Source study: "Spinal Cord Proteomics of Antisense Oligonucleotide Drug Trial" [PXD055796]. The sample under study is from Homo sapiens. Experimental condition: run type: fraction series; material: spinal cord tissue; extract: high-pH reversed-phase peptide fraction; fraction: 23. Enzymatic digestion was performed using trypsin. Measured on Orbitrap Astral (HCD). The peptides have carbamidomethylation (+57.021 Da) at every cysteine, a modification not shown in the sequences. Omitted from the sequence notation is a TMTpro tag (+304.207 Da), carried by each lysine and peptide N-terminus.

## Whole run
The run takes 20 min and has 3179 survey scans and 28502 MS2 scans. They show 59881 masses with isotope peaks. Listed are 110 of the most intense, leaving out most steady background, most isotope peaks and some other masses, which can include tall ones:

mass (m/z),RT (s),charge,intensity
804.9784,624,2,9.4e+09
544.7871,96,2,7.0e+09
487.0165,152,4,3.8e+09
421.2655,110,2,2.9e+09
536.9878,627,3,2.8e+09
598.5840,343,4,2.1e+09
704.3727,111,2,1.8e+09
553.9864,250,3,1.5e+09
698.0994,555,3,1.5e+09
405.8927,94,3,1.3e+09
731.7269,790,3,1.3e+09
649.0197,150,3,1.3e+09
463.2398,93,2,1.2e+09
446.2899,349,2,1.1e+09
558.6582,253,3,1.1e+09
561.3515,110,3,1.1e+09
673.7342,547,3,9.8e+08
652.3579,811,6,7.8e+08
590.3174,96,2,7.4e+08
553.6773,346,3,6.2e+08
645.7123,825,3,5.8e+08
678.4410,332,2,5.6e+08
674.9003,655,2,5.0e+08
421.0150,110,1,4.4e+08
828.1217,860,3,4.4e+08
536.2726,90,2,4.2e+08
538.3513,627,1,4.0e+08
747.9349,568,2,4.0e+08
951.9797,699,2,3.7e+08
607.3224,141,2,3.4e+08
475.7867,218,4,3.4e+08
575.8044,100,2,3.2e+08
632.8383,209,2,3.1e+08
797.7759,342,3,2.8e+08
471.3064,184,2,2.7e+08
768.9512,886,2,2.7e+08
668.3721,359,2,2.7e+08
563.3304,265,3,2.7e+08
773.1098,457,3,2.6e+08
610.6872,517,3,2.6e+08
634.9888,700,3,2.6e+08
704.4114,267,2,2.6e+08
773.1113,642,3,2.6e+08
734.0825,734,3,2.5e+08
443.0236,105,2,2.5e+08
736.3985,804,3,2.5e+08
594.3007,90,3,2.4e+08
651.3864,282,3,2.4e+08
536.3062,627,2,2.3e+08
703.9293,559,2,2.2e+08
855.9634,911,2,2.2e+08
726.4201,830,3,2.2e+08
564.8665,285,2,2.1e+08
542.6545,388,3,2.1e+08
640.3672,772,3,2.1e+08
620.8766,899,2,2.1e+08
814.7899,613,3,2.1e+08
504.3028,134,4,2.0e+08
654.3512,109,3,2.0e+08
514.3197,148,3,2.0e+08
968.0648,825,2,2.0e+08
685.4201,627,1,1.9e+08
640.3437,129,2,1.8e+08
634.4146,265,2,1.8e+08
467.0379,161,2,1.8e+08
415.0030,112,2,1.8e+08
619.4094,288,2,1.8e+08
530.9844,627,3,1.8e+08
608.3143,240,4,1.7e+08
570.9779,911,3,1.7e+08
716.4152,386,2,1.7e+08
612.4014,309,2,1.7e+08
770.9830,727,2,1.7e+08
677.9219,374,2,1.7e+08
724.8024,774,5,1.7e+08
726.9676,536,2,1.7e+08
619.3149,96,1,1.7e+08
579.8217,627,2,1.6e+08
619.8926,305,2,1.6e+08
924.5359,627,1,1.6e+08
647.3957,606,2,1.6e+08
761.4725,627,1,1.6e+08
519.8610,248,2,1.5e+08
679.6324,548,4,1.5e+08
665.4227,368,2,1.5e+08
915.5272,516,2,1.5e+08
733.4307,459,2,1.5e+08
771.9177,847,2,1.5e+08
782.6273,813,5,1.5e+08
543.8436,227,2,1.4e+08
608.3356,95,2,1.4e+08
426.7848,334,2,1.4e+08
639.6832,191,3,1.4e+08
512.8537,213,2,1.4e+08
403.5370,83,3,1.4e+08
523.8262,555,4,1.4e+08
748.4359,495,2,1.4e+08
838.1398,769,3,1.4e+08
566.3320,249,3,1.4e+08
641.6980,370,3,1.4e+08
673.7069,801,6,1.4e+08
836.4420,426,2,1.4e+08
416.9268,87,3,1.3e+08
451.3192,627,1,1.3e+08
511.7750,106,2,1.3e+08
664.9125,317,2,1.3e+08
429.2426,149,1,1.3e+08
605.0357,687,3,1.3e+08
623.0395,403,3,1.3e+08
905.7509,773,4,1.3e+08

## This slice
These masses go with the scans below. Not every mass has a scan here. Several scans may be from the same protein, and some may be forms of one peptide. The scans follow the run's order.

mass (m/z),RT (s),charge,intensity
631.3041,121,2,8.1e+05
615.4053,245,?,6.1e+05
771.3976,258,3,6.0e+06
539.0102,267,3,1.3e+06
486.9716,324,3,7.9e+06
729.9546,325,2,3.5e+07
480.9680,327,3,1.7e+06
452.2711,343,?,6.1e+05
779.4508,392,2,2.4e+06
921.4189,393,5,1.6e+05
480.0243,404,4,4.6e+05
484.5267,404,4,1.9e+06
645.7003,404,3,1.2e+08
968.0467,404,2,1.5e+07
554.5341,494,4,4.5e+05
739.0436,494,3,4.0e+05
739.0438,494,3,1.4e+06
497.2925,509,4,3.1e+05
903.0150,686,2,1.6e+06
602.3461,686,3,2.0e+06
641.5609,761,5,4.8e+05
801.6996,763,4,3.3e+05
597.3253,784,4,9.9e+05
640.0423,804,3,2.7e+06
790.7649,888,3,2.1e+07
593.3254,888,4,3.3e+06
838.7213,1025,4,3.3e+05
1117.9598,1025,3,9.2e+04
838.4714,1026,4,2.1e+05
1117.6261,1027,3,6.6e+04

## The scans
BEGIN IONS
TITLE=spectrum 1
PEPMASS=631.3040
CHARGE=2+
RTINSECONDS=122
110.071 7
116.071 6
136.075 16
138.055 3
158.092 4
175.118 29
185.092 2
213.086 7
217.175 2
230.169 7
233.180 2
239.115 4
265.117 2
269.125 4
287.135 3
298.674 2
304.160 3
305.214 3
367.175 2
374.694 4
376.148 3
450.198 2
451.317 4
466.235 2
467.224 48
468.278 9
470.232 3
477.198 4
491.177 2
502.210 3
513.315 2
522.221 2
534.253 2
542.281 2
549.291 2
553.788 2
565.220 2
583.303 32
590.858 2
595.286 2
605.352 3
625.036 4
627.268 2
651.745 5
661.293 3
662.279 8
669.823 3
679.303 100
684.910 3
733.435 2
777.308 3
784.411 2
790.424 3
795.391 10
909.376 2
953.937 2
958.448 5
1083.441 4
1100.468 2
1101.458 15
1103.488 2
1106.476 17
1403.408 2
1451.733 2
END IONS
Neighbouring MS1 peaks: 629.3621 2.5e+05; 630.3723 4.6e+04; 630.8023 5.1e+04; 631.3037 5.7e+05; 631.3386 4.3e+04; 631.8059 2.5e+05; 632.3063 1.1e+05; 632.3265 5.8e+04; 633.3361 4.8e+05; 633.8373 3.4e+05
Peak identities: imm. Y 136.075, y1-NH3 158.092, y1 175.118, internal-DP-CO 185.092, internal-DP 213.086, y2-NH3 287.135, y2 304.160, intact tag 305.214, internal-PDY 376.148, y3-NH3 450.198, y3 467.224, b1 468.278, internal-DPDY 491.177, y4-NH3 565.220, b2 583.303, y5-H2O 661.293, y5-NH3 662.279, y5 679.303, y6-NH3 777.308, b4 795.391, b5 958.448
Best match: YDPDYER (prob. 0.98)

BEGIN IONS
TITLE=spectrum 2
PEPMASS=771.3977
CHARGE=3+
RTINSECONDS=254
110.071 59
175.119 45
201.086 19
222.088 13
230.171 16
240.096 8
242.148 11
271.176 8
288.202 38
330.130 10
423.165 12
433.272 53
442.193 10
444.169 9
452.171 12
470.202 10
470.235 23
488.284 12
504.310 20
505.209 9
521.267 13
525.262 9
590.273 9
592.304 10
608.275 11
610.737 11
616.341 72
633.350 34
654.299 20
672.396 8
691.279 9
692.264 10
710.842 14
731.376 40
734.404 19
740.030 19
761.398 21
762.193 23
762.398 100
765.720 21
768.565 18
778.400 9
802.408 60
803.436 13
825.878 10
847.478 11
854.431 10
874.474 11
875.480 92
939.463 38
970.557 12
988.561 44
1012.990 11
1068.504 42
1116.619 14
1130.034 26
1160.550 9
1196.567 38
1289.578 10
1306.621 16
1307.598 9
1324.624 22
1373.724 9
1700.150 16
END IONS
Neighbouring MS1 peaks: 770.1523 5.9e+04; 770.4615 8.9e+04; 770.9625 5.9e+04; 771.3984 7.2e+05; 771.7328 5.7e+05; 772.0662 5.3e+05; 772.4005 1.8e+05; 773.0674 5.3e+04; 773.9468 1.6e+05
Peak identities: imm. H 110.071, y1 175.119, internal-AE 201.086, internal-IQ 242.148, y2-NH3 271.176, y2 288.202, internal-AEE 330.130, b1 433.272, internal-DQAE 444.169, y8++ 470.235, y4 488.284, b2 504.310, y10-NH3++ 590.273, y5 616.341, b3 633.350, y11-NH3++ 654.299, y12-NH3++ 710.842, y6 731.376, a4 734.404, b4 762.398, precursor-NH3+++ 765.720, y7 802.408, b5 875.480, y8 939.463, b6-H2O 970.557, b6 988.561, b15++ 1012.990, y9 1068.504, b7 1116.619, y10 1196.567, y11-H2O 1306.621, y11-NH3 1307.598, y11 1324.624, b9 1373.724
Best match: QAEELIQQEHADQAEIR (prob. 0.99)

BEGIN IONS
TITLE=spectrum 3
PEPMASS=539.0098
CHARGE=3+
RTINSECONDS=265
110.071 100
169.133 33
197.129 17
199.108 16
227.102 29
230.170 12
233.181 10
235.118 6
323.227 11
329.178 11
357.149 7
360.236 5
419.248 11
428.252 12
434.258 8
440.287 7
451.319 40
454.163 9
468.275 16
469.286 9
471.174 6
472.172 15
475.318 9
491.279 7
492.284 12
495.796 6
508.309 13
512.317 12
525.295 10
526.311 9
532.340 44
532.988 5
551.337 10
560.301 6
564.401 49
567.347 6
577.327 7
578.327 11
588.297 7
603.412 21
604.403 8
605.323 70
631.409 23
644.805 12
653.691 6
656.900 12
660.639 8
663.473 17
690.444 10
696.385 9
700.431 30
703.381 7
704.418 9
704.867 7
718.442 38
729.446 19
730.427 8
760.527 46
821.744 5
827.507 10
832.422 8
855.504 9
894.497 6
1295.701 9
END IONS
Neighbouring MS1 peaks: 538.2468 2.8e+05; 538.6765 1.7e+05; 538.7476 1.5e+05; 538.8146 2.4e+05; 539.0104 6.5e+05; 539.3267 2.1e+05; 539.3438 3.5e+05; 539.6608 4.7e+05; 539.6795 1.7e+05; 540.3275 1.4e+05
Peak identities: imm. H 110.071, internal-PV-CO 169.133, internal-PV 197.129, internal-HP 235.118, b6-H2O++ 419.248, b6++ 428.252, y1 451.319, b2 475.318, b8++ 526.311, b3 532.340, y2 564.401, a4 603.412, b4 631.409, y3 663.473, a5 690.444, b5-H2O 700.431, b5 718.442, y4 760.527, a6 827.507, b6 855.504
Best match: GLGVSHPVLK (prob. 0.99)

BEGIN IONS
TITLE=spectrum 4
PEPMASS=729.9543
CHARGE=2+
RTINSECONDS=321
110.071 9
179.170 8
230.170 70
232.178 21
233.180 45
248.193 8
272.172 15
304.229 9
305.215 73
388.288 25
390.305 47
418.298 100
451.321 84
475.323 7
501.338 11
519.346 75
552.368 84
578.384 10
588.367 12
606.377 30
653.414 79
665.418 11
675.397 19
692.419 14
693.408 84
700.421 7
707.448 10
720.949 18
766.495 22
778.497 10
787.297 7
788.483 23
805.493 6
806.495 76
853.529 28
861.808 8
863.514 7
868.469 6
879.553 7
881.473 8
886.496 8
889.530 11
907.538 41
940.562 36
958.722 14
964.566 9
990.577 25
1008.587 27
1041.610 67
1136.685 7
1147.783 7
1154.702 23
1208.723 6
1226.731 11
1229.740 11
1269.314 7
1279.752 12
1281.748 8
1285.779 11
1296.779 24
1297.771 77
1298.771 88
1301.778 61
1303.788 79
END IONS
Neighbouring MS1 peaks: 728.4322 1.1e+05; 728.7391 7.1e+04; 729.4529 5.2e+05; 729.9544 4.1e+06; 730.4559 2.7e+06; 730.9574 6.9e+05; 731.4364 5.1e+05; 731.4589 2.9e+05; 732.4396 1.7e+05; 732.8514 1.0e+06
Peak identities: intact tag 305.215, a1 390.305, b1 418.298, y1 451.321, b2-H2O 501.338, b2 519.346, y2 552.368, a3 578.384, b3-H2O 588.367, b3 606.377, y3 653.414, a4 665.418, b4-H2O 675.397, b4 693.408, precursor-H2O++ 720.949, y4 766.495, a5 778.497, b5-H2O 788.483, b5 806.495, y5 853.529, b6-H2O 889.530, b6 907.538, y6 940.562, b7-H2O 990.577, b7 1008.587, y7 1041.610
Best match: LTSSLTTK (prob. 0.90); else LTSSITTK (prob. 0.10)

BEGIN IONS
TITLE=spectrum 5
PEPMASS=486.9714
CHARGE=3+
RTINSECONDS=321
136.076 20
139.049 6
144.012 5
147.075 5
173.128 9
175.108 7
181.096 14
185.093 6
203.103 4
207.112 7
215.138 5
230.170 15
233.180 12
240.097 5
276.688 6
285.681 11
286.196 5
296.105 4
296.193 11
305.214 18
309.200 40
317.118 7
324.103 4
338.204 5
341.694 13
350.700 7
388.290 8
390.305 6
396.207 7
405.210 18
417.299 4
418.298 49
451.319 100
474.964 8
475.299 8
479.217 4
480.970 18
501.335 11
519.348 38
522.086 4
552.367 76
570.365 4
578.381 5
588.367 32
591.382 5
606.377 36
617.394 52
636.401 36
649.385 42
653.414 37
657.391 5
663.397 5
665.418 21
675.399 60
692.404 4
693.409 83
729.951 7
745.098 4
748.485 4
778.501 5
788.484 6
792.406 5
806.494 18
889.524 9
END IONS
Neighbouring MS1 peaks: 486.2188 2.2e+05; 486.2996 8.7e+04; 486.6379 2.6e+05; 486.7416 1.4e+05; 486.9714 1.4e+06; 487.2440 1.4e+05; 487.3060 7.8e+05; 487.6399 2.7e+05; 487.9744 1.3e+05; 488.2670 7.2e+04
Same neutral mass as scan 4, at another charge and at about the same time. Recurring here: that scan's b1, b2, b3, b4, b5, y1, y2 and y3.
Peak identities: internal-TT-CO 175.108, internal-TT-H2O 185.093, internal-TT 203.103, internal-LT 215.138, y2++ 276.688, intact tag 305.214, a1 390.305, b1 418.298, y1 451.319, precursor-H2O+++ 480.970, b2-H2O 501.335, b2 519.348, y2 552.367, a3 578.381, b3-H2O 588.367, b3 606.377, y3 653.414, a4 665.418, b4-H2O 675.399, b4 693.409, precursor++ 729.951, y4-H2O 748.485, a5 778.501, b5-H2O 788.484, b5 806.494, b6-H2O 889.524
Best match: LTSSLTTK (prob. 0.90); else LTSSITTK (prob. 0.10)

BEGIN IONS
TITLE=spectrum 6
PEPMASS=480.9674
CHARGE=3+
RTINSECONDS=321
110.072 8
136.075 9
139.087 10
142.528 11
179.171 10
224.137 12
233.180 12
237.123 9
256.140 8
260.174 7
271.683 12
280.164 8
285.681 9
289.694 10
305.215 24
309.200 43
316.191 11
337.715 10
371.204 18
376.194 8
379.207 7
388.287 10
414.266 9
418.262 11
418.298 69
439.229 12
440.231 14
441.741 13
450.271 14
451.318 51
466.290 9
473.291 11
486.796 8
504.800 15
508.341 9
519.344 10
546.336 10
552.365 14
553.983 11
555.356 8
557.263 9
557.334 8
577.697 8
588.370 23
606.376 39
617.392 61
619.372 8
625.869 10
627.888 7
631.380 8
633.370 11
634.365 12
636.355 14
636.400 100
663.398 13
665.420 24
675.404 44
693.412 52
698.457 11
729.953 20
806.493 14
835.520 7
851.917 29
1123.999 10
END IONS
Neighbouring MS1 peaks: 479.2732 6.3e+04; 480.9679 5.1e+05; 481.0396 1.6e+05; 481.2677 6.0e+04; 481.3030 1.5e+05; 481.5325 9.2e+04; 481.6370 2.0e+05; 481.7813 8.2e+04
Against scan 5, the neutral mass is about 18.01 Da lighter. The peaks in common include that scan's b1, b2, b3, b4, b5, y1 and y2.
Peak identities: intact tag 305.215, y3-H2O++ 309.200, y5++ 418.262, b1 418.298, y1 451.318, b2 519.344, y2 552.365, b3-H2O 588.370, b3 606.376, y3-H2O 617.392, b4-H2O 675.404, b4 693.412, b5 806.493, y5 835.520
Best match: LTSSLT(-18.01)TK (prob. 0.85)

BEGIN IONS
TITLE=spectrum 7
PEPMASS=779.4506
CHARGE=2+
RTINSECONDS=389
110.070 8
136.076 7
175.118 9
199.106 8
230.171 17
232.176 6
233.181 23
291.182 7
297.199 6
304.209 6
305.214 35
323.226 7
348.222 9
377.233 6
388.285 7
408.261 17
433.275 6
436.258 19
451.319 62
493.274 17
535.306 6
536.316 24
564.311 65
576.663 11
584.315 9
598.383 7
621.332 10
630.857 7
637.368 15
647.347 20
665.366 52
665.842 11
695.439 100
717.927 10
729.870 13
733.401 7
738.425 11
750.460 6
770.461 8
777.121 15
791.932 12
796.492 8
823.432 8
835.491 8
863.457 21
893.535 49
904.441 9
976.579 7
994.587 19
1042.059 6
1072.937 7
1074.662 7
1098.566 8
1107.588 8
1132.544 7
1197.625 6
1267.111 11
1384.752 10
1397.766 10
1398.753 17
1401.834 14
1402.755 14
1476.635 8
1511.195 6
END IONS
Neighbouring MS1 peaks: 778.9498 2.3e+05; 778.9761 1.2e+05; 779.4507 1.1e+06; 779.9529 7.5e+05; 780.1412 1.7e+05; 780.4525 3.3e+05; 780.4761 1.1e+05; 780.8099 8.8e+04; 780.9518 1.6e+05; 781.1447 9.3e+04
Peak identities: internal-TP 199.106, intact tag 305.214, a1 408.261, b1 436.258, y1 451.319, b2 493.274, a3 536.316, b3 564.311, y2 598.383, a4 637.368, b4-H2O 647.347, b4 665.366, y3 695.439, precursor-H2O++ 770.461, y4 796.492, b6 863.457, y5 893.535, y6-H2O 976.579, y6 994.587, b8 1107.588
Best match: MGATPTPFK (prob. 0.99)

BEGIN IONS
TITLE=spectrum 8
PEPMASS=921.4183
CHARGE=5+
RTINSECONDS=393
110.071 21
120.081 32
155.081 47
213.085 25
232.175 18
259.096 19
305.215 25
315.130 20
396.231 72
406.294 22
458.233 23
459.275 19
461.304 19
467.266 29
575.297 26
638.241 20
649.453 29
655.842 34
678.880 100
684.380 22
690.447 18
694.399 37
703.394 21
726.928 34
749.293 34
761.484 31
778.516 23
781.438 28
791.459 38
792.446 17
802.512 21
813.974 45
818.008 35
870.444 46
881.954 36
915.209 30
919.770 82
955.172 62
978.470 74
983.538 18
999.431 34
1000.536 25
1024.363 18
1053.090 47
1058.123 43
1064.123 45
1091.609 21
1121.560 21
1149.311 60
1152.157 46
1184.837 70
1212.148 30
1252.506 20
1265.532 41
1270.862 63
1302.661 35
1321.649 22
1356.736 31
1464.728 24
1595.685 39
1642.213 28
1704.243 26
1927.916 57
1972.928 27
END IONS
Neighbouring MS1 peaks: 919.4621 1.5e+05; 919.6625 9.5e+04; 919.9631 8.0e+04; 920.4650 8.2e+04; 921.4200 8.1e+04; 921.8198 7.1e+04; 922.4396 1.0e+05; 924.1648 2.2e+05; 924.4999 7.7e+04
Peak identities: imm. H 110.071, imm. F 120.081, intact tag 305.215, internal-QGE 315.130, y5++ 396.231, b5++ 459.275, b9++ 684.380, y4 694.399, y5 791.459, b4 802.512, b12++ 870.444, b27+++ 1184.837, y19-H2O++ 1265.532, b29+++ 1270.862
Best match: LLRDDEAHLQEDQGEEECFHDCSASFEEEPGADK isolated at M+2 (prob. 0.60)

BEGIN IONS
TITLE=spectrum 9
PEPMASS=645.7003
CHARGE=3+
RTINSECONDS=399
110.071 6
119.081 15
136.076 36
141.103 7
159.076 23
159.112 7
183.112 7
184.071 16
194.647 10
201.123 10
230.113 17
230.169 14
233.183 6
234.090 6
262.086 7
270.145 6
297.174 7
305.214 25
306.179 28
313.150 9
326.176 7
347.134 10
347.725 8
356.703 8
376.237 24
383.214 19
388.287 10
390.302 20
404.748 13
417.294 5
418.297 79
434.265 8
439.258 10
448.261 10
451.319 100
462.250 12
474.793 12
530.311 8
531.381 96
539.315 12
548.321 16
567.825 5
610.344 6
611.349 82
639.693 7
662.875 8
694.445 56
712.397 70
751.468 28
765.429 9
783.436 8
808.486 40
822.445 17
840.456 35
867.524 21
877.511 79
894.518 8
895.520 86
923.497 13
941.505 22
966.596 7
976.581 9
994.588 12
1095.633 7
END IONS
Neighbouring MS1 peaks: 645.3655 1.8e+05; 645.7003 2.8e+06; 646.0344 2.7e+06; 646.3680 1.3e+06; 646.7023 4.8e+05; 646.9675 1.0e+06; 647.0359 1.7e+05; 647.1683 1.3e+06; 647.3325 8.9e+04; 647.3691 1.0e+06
Peak identities: imm. Y 136.076, internal-TG 159.076, internal-VT-H2O 183.112, internal-VT 201.123, internal-TGA 230.113, internal-TC-CO 234.090, internal-TC 262.086, intact tag 305.214, y2++ 306.179, y3++ 356.703, y4-H2O++ 383.214, a1 390.302, b1 418.297, y1 451.319, y6-H2O++ 462.250, b2 531.381, y2 611.349, precursor-H2O+++ 639.693, b3 694.445, y3 712.397, b4 751.468, y4-H2O 765.429, y4 783.436, b5 808.486, y5-H2O 822.445, y5 840.456, a6 867.524, b6-H2O 877.511, b6 895.520, y6-H2O 923.497, y6 941.505, a7 966.596, b7-H2O 976.581, b7 994.588, b8 1095.633
Best match: IIYGGSVTGATCK (prob. 0.99)

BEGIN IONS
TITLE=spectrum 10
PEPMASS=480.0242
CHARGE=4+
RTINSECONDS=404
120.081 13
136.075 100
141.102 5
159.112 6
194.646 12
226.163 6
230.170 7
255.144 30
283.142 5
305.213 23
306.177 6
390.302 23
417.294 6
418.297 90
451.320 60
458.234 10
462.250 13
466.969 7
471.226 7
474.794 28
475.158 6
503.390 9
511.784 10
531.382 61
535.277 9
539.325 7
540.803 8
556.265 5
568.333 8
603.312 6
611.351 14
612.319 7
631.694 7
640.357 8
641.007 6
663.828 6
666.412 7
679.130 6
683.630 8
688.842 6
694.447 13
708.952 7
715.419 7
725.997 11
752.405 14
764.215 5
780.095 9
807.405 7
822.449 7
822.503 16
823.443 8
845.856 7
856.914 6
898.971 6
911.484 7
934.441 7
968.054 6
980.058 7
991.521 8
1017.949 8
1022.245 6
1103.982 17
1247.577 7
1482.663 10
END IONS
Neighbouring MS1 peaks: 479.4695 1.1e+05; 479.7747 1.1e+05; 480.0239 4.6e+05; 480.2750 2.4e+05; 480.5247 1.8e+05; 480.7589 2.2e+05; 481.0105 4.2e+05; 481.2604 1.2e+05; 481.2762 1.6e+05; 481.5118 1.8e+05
Peak identities: imm. Y 136.075, y1++ 226.163, intact tag 305.213, y2++ 306.177, a1 390.302, b1 418.297, y1 451.320, y6++ 462.250, a2 503.390, y7++ 511.784, b2 531.382, y10-H2O++ 603.312, y2 611.351, y10++ 612.319, b3 694.447, y5 822.449
Best match: IIYGGSVTGAT(-18.01)CK (prob. 0.30); else IIYGGSVT(-18.01)GATCK (prob. 0.10)

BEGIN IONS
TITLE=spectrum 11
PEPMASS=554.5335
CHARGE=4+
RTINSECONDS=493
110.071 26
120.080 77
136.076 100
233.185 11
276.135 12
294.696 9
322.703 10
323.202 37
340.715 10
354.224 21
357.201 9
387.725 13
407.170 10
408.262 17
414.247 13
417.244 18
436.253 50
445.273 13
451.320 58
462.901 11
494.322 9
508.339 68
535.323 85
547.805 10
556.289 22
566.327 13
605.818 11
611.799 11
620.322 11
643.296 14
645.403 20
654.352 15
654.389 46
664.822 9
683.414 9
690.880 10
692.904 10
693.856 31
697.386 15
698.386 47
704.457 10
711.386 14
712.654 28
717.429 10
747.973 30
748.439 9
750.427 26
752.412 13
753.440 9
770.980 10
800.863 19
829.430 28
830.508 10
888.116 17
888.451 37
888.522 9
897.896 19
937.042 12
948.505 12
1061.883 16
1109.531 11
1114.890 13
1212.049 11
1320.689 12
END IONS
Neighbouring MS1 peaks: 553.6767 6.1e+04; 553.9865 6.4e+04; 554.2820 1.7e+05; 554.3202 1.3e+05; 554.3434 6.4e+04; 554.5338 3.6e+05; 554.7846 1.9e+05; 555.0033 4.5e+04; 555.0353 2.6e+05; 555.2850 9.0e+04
Peak identities: imm. H 110.071, imm. F 120.080, imm. Y 136.076, internal-FQ 276.135, y3++ 323.202, a1 408.262, y5++ 417.244, b1 436.253, y1 451.320, y9+++ 462.901, y2 508.339, b2 535.323, y7++ 556.289, y8-NH3++ 611.799, y8++ 620.322, y3 645.403, y9++ 693.856, b3 698.386, b4 829.430, y6 948.505
Best match: MVYMFQYDSTHGK (prob. 0.99)

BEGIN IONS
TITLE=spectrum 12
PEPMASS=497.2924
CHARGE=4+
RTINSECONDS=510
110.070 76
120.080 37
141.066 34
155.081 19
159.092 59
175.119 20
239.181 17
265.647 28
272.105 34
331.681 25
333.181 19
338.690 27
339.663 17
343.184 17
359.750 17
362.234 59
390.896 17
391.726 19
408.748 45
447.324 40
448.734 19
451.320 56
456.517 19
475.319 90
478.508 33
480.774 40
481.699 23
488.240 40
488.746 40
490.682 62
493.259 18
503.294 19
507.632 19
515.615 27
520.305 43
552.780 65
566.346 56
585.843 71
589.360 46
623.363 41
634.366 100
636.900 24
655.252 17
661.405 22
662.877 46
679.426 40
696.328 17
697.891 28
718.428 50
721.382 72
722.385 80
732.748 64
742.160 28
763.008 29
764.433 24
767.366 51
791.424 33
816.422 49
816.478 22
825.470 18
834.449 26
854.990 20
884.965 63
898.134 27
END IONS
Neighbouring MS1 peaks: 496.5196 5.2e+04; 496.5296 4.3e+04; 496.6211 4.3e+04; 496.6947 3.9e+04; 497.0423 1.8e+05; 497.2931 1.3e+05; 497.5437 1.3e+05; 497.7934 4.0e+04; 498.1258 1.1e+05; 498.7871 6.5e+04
Peak identities: imm. H 110.070, imm. W 159.092, b1 362.234, y8+++ 390.896, y4++ 408.748, a2 447.324, y1 451.320, b2 475.319, y6++ 480.774, y2 566.346, y8++ 585.843, y9++ 634.366, b3 661.405, y10++ 662.877, y3 679.426, b4 718.428, y4 816.478
Best match: GLWGPPIGSHLDK isolated at M+1 (prob. 0.99)

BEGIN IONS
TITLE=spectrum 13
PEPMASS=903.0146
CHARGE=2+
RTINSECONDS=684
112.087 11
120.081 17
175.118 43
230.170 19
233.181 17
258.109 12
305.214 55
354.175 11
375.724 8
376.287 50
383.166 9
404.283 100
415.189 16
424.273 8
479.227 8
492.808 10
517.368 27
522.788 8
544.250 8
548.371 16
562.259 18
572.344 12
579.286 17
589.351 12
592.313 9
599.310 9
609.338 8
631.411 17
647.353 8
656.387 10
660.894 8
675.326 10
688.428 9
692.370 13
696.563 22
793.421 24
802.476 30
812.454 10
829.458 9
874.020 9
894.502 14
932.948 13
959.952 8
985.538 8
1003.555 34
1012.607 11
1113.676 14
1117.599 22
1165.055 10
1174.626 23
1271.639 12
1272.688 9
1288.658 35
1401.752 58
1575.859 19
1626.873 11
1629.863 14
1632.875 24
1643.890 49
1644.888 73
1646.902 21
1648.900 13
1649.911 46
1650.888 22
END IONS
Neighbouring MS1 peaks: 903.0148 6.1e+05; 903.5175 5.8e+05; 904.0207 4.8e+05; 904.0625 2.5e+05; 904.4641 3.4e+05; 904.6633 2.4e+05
Peak identities: imm. R-NH3 112.087, imm. F 120.081, y1 175.118, internal-QE 258.109, intact tag 305.214, a1 376.287, internal-NGNP 383.166, b1 404.283, y3-NH3 415.189, b2 517.368, y4-NH3 562.259, internal-PITIF 572.344, y4 579.286, b3 631.411, b4 688.428, y5 692.370, y6 793.421, b5 802.476, precursor-NH3++ 894.502, y8-H2O 985.538, y8 1003.555, b7 1012.607, b8 1113.676, y9 1117.599, y10 1174.626, y11-NH3 1271.639, y11 1288.658, y12 1401.752
Best match: VINGNPITIFQER (prob. 0.99)

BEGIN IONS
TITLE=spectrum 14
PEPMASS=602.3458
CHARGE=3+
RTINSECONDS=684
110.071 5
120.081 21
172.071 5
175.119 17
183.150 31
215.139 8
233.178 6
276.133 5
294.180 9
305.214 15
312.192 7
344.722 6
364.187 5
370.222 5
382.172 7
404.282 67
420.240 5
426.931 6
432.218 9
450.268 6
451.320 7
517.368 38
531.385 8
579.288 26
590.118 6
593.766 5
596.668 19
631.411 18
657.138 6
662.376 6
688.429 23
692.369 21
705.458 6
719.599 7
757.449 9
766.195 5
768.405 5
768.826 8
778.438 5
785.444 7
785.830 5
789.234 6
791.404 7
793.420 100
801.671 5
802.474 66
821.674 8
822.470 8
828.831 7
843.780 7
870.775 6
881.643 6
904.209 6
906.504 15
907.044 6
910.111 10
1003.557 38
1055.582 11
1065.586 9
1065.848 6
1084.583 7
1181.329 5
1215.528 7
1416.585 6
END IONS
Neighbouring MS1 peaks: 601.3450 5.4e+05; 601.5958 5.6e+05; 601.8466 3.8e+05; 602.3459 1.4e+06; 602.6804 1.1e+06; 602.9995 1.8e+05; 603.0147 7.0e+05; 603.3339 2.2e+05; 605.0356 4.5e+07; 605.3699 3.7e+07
Same neutral mass as scan 13, in a different charge state and at about the same time. The peaks in common include scan 13's b3, b4, b5, y1, y4, y5, y6 and y8.
Peak identities: imm. F 120.081, internal-NG 172.071, y1 175.119, internal-IT 215.139, internal-FQ 276.133, internal-PIT-H2O 294.180, intact tag 305.214, internal-PIT 312.192, b1 404.282, y3 432.218, b2 517.368, y4 579.288, precursor-NH3+++ 596.668, b3 631.411, b4 688.429, y5 692.369, b5-NH3 785.444, y6 793.420, b5 802.474, y7 906.504, y8 1003.557
Best match: VINGNPITIFQER (prob. 0.99)

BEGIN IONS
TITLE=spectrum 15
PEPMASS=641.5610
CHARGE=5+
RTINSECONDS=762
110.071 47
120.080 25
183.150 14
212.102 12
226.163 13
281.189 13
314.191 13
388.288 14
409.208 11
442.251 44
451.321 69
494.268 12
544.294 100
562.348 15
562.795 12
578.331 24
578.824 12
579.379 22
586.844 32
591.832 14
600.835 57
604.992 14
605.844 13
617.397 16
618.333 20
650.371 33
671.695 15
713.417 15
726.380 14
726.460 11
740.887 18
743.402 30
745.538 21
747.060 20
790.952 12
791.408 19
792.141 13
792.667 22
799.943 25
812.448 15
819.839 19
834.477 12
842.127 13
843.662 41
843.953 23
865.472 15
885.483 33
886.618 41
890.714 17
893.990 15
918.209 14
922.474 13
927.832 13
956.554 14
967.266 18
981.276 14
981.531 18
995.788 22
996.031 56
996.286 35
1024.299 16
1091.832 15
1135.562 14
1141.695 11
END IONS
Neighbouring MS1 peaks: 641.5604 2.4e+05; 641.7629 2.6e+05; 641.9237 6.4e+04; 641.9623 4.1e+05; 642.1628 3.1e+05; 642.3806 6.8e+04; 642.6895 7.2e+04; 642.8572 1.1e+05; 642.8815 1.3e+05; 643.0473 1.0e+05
Peak identities: imm. H 110.071, imm. F 120.080, y1++ 226.163, b5++ 442.251, y1 451.321, b7++ 544.294, y2-NH3 562.348, y8-NH3++ 578.824, y2 579.379, b8-H2O++ 591.832, b8++ 600.835, b9++ 650.371, b11++ 743.402, b18+++ 747.060, b12-H2O++ 790.952, b12++ 799.943, y20+++ 812.448, b21+++ 842.127, b13++ 865.472
Best match: VIHDNFGIVEGLMTTVHAITATQK (prob. 0.99)

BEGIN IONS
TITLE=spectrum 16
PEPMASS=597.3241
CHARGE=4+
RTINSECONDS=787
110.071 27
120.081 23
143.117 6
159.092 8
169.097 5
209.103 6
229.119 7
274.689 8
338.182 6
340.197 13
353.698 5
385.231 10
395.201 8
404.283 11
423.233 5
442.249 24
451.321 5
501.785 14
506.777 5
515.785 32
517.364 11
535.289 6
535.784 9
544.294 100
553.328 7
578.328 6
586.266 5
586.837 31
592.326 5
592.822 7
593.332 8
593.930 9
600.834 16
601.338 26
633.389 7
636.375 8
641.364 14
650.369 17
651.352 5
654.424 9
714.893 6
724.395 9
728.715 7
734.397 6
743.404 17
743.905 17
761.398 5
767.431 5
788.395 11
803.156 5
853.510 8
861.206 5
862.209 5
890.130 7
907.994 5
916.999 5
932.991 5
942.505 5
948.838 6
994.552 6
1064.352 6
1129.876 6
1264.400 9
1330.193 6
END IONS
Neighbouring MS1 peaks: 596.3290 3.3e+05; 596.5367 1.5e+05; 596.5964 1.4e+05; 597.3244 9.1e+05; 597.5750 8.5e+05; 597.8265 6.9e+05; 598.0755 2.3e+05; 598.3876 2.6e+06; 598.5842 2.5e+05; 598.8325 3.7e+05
Against scan 15, this peptide measures about 817.50 Da lighter. Recurring here: that scan's b5++, b7++, b8++, b9++ and b11++.
Peak identities: imm. H 110.071, imm. F 120.081, internal-HA 209.103, internal-VE 229.119, internal-TVH 338.182, y3 340.197, b4++ 385.231, b1 404.283, b5++ 442.249, b6-H2O++ 506.777, b6++ 515.785, b2 517.364, b7-H2O++ 535.289, b7-NH3++ 535.784, b7++ 544.294, b8-NH3++ 592.326, precursor-H2O++++ 592.822, b8++ 600.834, y6 641.364, b9++ 650.369, b3 654.424, b10++ 714.893, y7-CH4SO 724.395, b17+++ 728.715, b11-H2O++ 734.397, b11++ 743.404, b11++ iso1 743.905, y7 788.395
Best match: VIHDNFGIVEGLM(+15.99)TTVHAI (prob. 0.99)

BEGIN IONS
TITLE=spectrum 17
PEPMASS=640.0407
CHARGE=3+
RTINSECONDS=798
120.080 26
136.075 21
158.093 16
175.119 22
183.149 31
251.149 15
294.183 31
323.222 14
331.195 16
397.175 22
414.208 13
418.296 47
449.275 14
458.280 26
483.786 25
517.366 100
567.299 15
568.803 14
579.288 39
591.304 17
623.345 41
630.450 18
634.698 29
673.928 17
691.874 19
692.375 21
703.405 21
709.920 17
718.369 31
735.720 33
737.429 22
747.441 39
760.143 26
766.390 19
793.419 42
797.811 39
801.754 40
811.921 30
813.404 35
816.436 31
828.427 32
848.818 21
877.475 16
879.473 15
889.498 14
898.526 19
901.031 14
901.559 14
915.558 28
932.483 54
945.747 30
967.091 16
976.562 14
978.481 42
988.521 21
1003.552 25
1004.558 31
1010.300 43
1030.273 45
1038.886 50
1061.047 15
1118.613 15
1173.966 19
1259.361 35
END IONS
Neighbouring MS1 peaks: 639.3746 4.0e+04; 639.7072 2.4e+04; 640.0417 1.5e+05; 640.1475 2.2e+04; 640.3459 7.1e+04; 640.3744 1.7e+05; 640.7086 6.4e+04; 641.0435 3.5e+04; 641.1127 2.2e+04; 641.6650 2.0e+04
Compared with scan 14, this peptide measures about 113.08 Da heavier. Recurring here: scan 14's y1, y4, y5, y6 and y8. Shifted by that mass: scan 14's b1 to 517.366 (b2 here), b2 to 630.450 (b3 here), b5 to 915.558 (b6 here).
Peak identities: imm. F 120.080, y1-NH3 158.093, y1 175.119, y3-H2O 414.208, b1 418.296, b2 517.366, y4 579.288, b3 630.450, y5 692.375, y6 793.419, b6-NH3 898.526, b6 915.558, y8 1003.552, y8 iso1 1004.558
Best match: LVINGNPITIFQER (prob. 0.99)

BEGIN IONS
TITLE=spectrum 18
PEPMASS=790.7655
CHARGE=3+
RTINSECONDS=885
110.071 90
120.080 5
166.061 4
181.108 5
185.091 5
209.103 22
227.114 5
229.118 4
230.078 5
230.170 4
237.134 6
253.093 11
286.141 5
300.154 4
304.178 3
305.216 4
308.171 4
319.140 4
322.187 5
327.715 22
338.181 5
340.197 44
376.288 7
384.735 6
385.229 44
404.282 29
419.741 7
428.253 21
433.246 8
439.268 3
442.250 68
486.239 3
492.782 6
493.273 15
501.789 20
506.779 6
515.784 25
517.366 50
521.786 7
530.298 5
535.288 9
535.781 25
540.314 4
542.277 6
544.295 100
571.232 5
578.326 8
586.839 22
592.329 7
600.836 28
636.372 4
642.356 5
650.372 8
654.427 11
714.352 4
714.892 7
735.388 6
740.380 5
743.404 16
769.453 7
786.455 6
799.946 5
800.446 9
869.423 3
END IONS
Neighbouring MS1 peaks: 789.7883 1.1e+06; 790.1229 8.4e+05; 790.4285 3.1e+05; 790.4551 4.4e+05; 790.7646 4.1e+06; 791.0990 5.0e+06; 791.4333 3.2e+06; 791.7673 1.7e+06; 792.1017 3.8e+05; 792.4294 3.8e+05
Relative to scan 16, the neutral mass is about 15.99 Da lighter. Recurring here: that scan's b5++, b6++, b7++, b8++, b9++, b10++, b11++ and y3.
Peak identities: imm. H 110.071, imm. F 120.080, internal-HA-CO 181.108, internal-HA 209.103, internal-VE 229.118, internal-DN 230.078, internal-VH 237.134, internal-HD 253.093, internal-VEG 286.141, internal-EGL 300.154, intact tag 305.216, internal-VHA 308.171, internal-NFG 319.140, y3-H2O 322.187, b3++ 327.715, internal-TVH 338.181, y3 340.197, a1 376.288, b4++ 385.229, b1 404.282, b5-H2O++ 433.246, y4 439.268, b5++ 442.250, b6-H2O++ 506.779, b6++ 515.784, b2 517.366, b7-H2O++ 535.288, b7-NH3++ 535.781, y5 540.314, b7++ 544.295, b8-NH3++ 592.329, b8++ 600.836, y12++ 642.356, b9++ 650.372, b3 654.427, b10++ 714.892, y14-H2O++ 735.388, b11++ 743.404, b4 769.453, b12++ 799.946
Best match: VIHDNFGIVEGLMTTVHAI (prob. 0.99)

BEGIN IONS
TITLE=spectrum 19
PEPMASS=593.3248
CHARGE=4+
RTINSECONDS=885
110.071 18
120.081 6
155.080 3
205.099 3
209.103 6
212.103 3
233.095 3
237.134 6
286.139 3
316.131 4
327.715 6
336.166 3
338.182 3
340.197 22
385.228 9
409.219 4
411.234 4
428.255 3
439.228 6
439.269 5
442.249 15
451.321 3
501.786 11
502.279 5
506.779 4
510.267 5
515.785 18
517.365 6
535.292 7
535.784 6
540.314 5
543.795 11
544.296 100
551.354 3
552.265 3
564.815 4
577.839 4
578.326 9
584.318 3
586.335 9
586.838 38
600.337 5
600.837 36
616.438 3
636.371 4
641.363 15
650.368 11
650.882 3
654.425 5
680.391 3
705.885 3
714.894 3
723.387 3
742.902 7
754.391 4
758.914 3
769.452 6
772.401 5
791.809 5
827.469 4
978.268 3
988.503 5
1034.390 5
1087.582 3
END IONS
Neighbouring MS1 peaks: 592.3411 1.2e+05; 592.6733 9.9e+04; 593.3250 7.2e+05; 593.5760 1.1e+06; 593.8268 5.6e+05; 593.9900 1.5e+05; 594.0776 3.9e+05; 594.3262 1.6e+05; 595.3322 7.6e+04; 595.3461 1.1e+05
Same neutral mass as scan 18, at another charge and at about the same time. Recurring here: scan 18's b6++, b7++, b8++, b9++, b10++, y3, y4 and y5.
Peak identities: imm. H 110.071, imm. F 120.081, internal-FG 205.099, internal-HA 209.103, internal-MT 233.095, internal-VH 237.134, internal-VEG 286.139, b3++ 327.715, internal-TVH 338.182, y3 340.197, b4++ 385.228, internal-TVHA 409.219, internal-TTVH 439.228, y4 439.269, b5++ 442.249, b6-H2O++ 506.779, b6++ 515.785, b2 517.365, b7-H2O++ 535.292, b7-NH3++ 535.784, y5 540.314, b7++ 544.296, b8++ 600.837, y6 641.363, b9++ 650.368, b3 654.425, b10-H2O++ 705.885, b10++ 714.894, b17+++ 723.387, y7-H2O 754.391, b4 769.452, y7 772.401, b7 1087.582
Best match: VIHDNFGIVEGLMTTVHAI (prob. 0.99)

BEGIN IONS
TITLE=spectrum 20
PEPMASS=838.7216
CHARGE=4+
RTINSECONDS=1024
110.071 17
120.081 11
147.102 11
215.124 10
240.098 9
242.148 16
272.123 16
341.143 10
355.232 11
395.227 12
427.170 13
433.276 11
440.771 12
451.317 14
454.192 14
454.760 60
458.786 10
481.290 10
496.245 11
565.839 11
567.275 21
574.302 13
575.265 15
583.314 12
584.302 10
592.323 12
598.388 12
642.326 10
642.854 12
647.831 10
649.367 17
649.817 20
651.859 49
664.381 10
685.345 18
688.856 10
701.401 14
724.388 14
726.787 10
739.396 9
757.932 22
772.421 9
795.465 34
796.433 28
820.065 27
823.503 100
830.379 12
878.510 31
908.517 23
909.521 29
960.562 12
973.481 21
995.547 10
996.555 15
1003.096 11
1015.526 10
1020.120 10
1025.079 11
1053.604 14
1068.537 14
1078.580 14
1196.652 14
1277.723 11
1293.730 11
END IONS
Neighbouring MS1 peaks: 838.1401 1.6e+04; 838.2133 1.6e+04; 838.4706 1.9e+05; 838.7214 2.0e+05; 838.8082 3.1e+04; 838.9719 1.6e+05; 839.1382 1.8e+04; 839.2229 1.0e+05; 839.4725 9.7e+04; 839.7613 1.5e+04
Peak identities: imm. H 110.071, imm. F 120.081, internal-VGD 272.123, internal-ILQ 355.232, b1 433.276, y1 451.317, y7++ 565.839, y2 598.388, y9-H2O++ 642.854, y9++ 651.859, y10++ 701.401, y11++ 757.932, y4 823.503, y13++ 878.510, b6 908.517, b6 iso1 909.521, y5 960.562, b7 995.547, b7 iso1 996.555, y16++ 1020.120, b8-H2O 1078.580
Best match: QSGAFLSTSEGLILQLVGDAVHPQFK isolated at M+1 (prob. 0.99)

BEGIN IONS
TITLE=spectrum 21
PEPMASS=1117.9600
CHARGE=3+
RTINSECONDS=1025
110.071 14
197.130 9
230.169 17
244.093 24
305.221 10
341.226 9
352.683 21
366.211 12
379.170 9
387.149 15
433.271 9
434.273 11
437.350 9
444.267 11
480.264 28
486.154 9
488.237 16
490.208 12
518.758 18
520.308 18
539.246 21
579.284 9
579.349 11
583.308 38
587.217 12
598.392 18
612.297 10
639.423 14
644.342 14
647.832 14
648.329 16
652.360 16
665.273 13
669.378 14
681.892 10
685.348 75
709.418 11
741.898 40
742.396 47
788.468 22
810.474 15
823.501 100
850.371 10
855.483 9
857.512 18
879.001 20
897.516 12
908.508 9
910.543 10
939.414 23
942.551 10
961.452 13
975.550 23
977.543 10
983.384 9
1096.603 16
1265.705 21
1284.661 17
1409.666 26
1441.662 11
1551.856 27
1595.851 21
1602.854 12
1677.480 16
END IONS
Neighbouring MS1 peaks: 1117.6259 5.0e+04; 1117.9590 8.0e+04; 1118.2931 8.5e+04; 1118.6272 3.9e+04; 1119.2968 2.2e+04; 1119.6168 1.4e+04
Peak identities: imm. H 110.071, b1 433.271, b2 520.308, y2 598.392, y3-NH3 709.418, y4 823.501, b6 908.508, b7-H2O 977.543, b8 1096.603, b13 1595.851
Best match: QSGAFLSTSEGLILQLVGDAVHPQFK isolated at M+1 (prob. 0.90)

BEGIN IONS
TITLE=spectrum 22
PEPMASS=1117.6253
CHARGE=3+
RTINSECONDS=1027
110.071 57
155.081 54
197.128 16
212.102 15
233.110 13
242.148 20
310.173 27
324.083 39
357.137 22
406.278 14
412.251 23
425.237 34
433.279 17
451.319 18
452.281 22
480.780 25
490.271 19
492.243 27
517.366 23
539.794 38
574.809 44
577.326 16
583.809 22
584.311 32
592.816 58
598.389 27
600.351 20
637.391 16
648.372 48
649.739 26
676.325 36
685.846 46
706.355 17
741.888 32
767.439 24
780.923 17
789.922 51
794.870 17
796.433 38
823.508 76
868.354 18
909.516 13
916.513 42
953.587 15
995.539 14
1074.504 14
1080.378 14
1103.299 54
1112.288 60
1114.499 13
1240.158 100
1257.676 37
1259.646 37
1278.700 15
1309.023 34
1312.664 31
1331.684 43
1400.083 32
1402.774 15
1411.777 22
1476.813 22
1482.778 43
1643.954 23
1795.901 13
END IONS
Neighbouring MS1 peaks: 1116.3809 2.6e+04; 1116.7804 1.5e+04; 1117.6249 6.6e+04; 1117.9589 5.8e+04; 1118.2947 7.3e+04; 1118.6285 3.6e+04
Peak identities: imm. H 110.071, y4++ 412.251, b1 433.279, y1 451.319, y5++ 480.780, b3 577.326, y2 598.389, b4 648.372, y4 823.508, b7 995.539, y21++ 1278.700, b10 1312.664, b12 1482.778
Best match: QSGAFLSTSEGLILQLVGDAVHPQFK (prob. 0.90)

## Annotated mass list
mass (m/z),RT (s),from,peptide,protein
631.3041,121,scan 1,YDPDYER,TJP2
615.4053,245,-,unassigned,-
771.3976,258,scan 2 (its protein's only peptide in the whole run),QAEELIQQEHADQAEIR,IFIT3 (rests on one peptide)
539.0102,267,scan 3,GLGVSHPVLK,UQCRC2
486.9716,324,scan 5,LTSSLTTK,UQCRC2 (or a close relative)
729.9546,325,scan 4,LTSSLTTK,UQCRC2 (or a close relative)
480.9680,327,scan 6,LTSSLT(-18.01)TK,UQCRC2 (or a close relative)
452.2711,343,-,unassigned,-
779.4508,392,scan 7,MGATPTPFK,TJP2
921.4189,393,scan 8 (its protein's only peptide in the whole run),LLRDDEAHLQEDQGEEECFHDCSASFEEEPGADK isolated at M+2 (uncertain),"TTC1, if the peptide is right (rests on one peptide)"
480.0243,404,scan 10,IIYGGSVTGAT(-18.01)CK (only a guess),"TPI1, if the peptide is right"
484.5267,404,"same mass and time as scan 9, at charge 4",IIYGGSVTGATCK,TPI1
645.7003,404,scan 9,IIYGGSVTGATCK,TPI1
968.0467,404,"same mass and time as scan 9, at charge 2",IIYGGSVTGATCK,TPI1
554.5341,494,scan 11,MVYMFQYDSTHGK,GAPDH
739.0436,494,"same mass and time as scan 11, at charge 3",MVYMFQYDSTHGK,GAPDH
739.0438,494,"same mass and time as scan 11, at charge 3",MVYMFQYDSTHGK,GAPDH
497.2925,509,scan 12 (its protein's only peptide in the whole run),GLWGPPIGSHLDK isolated at M+1,WDFY3 (rests on one peptide)
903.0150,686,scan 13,VINGNPITIFQER,GAPDH
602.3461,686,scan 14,VINGNPITIFQER,GAPDH
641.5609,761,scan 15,VIHDNFGIVEGLMTTVHAITATQK,GAPDH
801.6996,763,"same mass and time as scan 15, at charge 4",VIHDNFGIVEGLMTTVHAITATQK,GAPDH
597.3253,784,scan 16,VIHDNFGIVEGLM(+15.99)TTVHAI,GAPDH
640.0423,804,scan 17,LVINGNPITIFQER,GAPDH
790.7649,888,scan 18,VIHDNFGIVEGLMTTVHAI,GAPDH
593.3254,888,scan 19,VIHDNFGIVEGLMTTVHAI,GAPDH
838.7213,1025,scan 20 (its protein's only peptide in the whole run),QSGAFLSTSEGLILQLVGDAVHPQFK isolated at M+1,ISOC2 (rests on one peptide)
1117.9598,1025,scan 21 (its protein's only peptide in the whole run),QSGAFLSTSEGLILQLVGDAVHPQFK isolated at M+1,ISOC2 (rests on one peptide)
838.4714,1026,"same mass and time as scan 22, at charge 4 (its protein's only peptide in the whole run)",QSGAFLSTSEGLILQLVGDAVHPQFK,ISOC2 (rests on one peptide)
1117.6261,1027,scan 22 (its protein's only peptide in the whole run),QSGAFLSTSEGLILQLVGDAVHPQFK,ISOC2 (rests on one peptide)

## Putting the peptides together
- Scans 1 and 7: 2 peptides of Tight junction protein 2 (TJP2, Q9UDY2). These scans cover residues 257-263 and 452-460 of its 1190 residues.
- Scans 3, 4, 5 and 6: 2 peptides of Cytochrome b-c1 complex subunit 2, mitochondrial (UQCRC2, P22695). These scans cover residues 85-92 and 222-231 of its 453 residues. 1 of the peptides could also come from a close relative.
- Scans 11, 13, 14, 15, 16, 17, 18 and 19: 5 peptides of Glyceraldehyde-3-phosphate dehydrogenase (GAPDH, P04406). These scans cover residues 43-55, 67-80 and 163-186 of its 335 residues.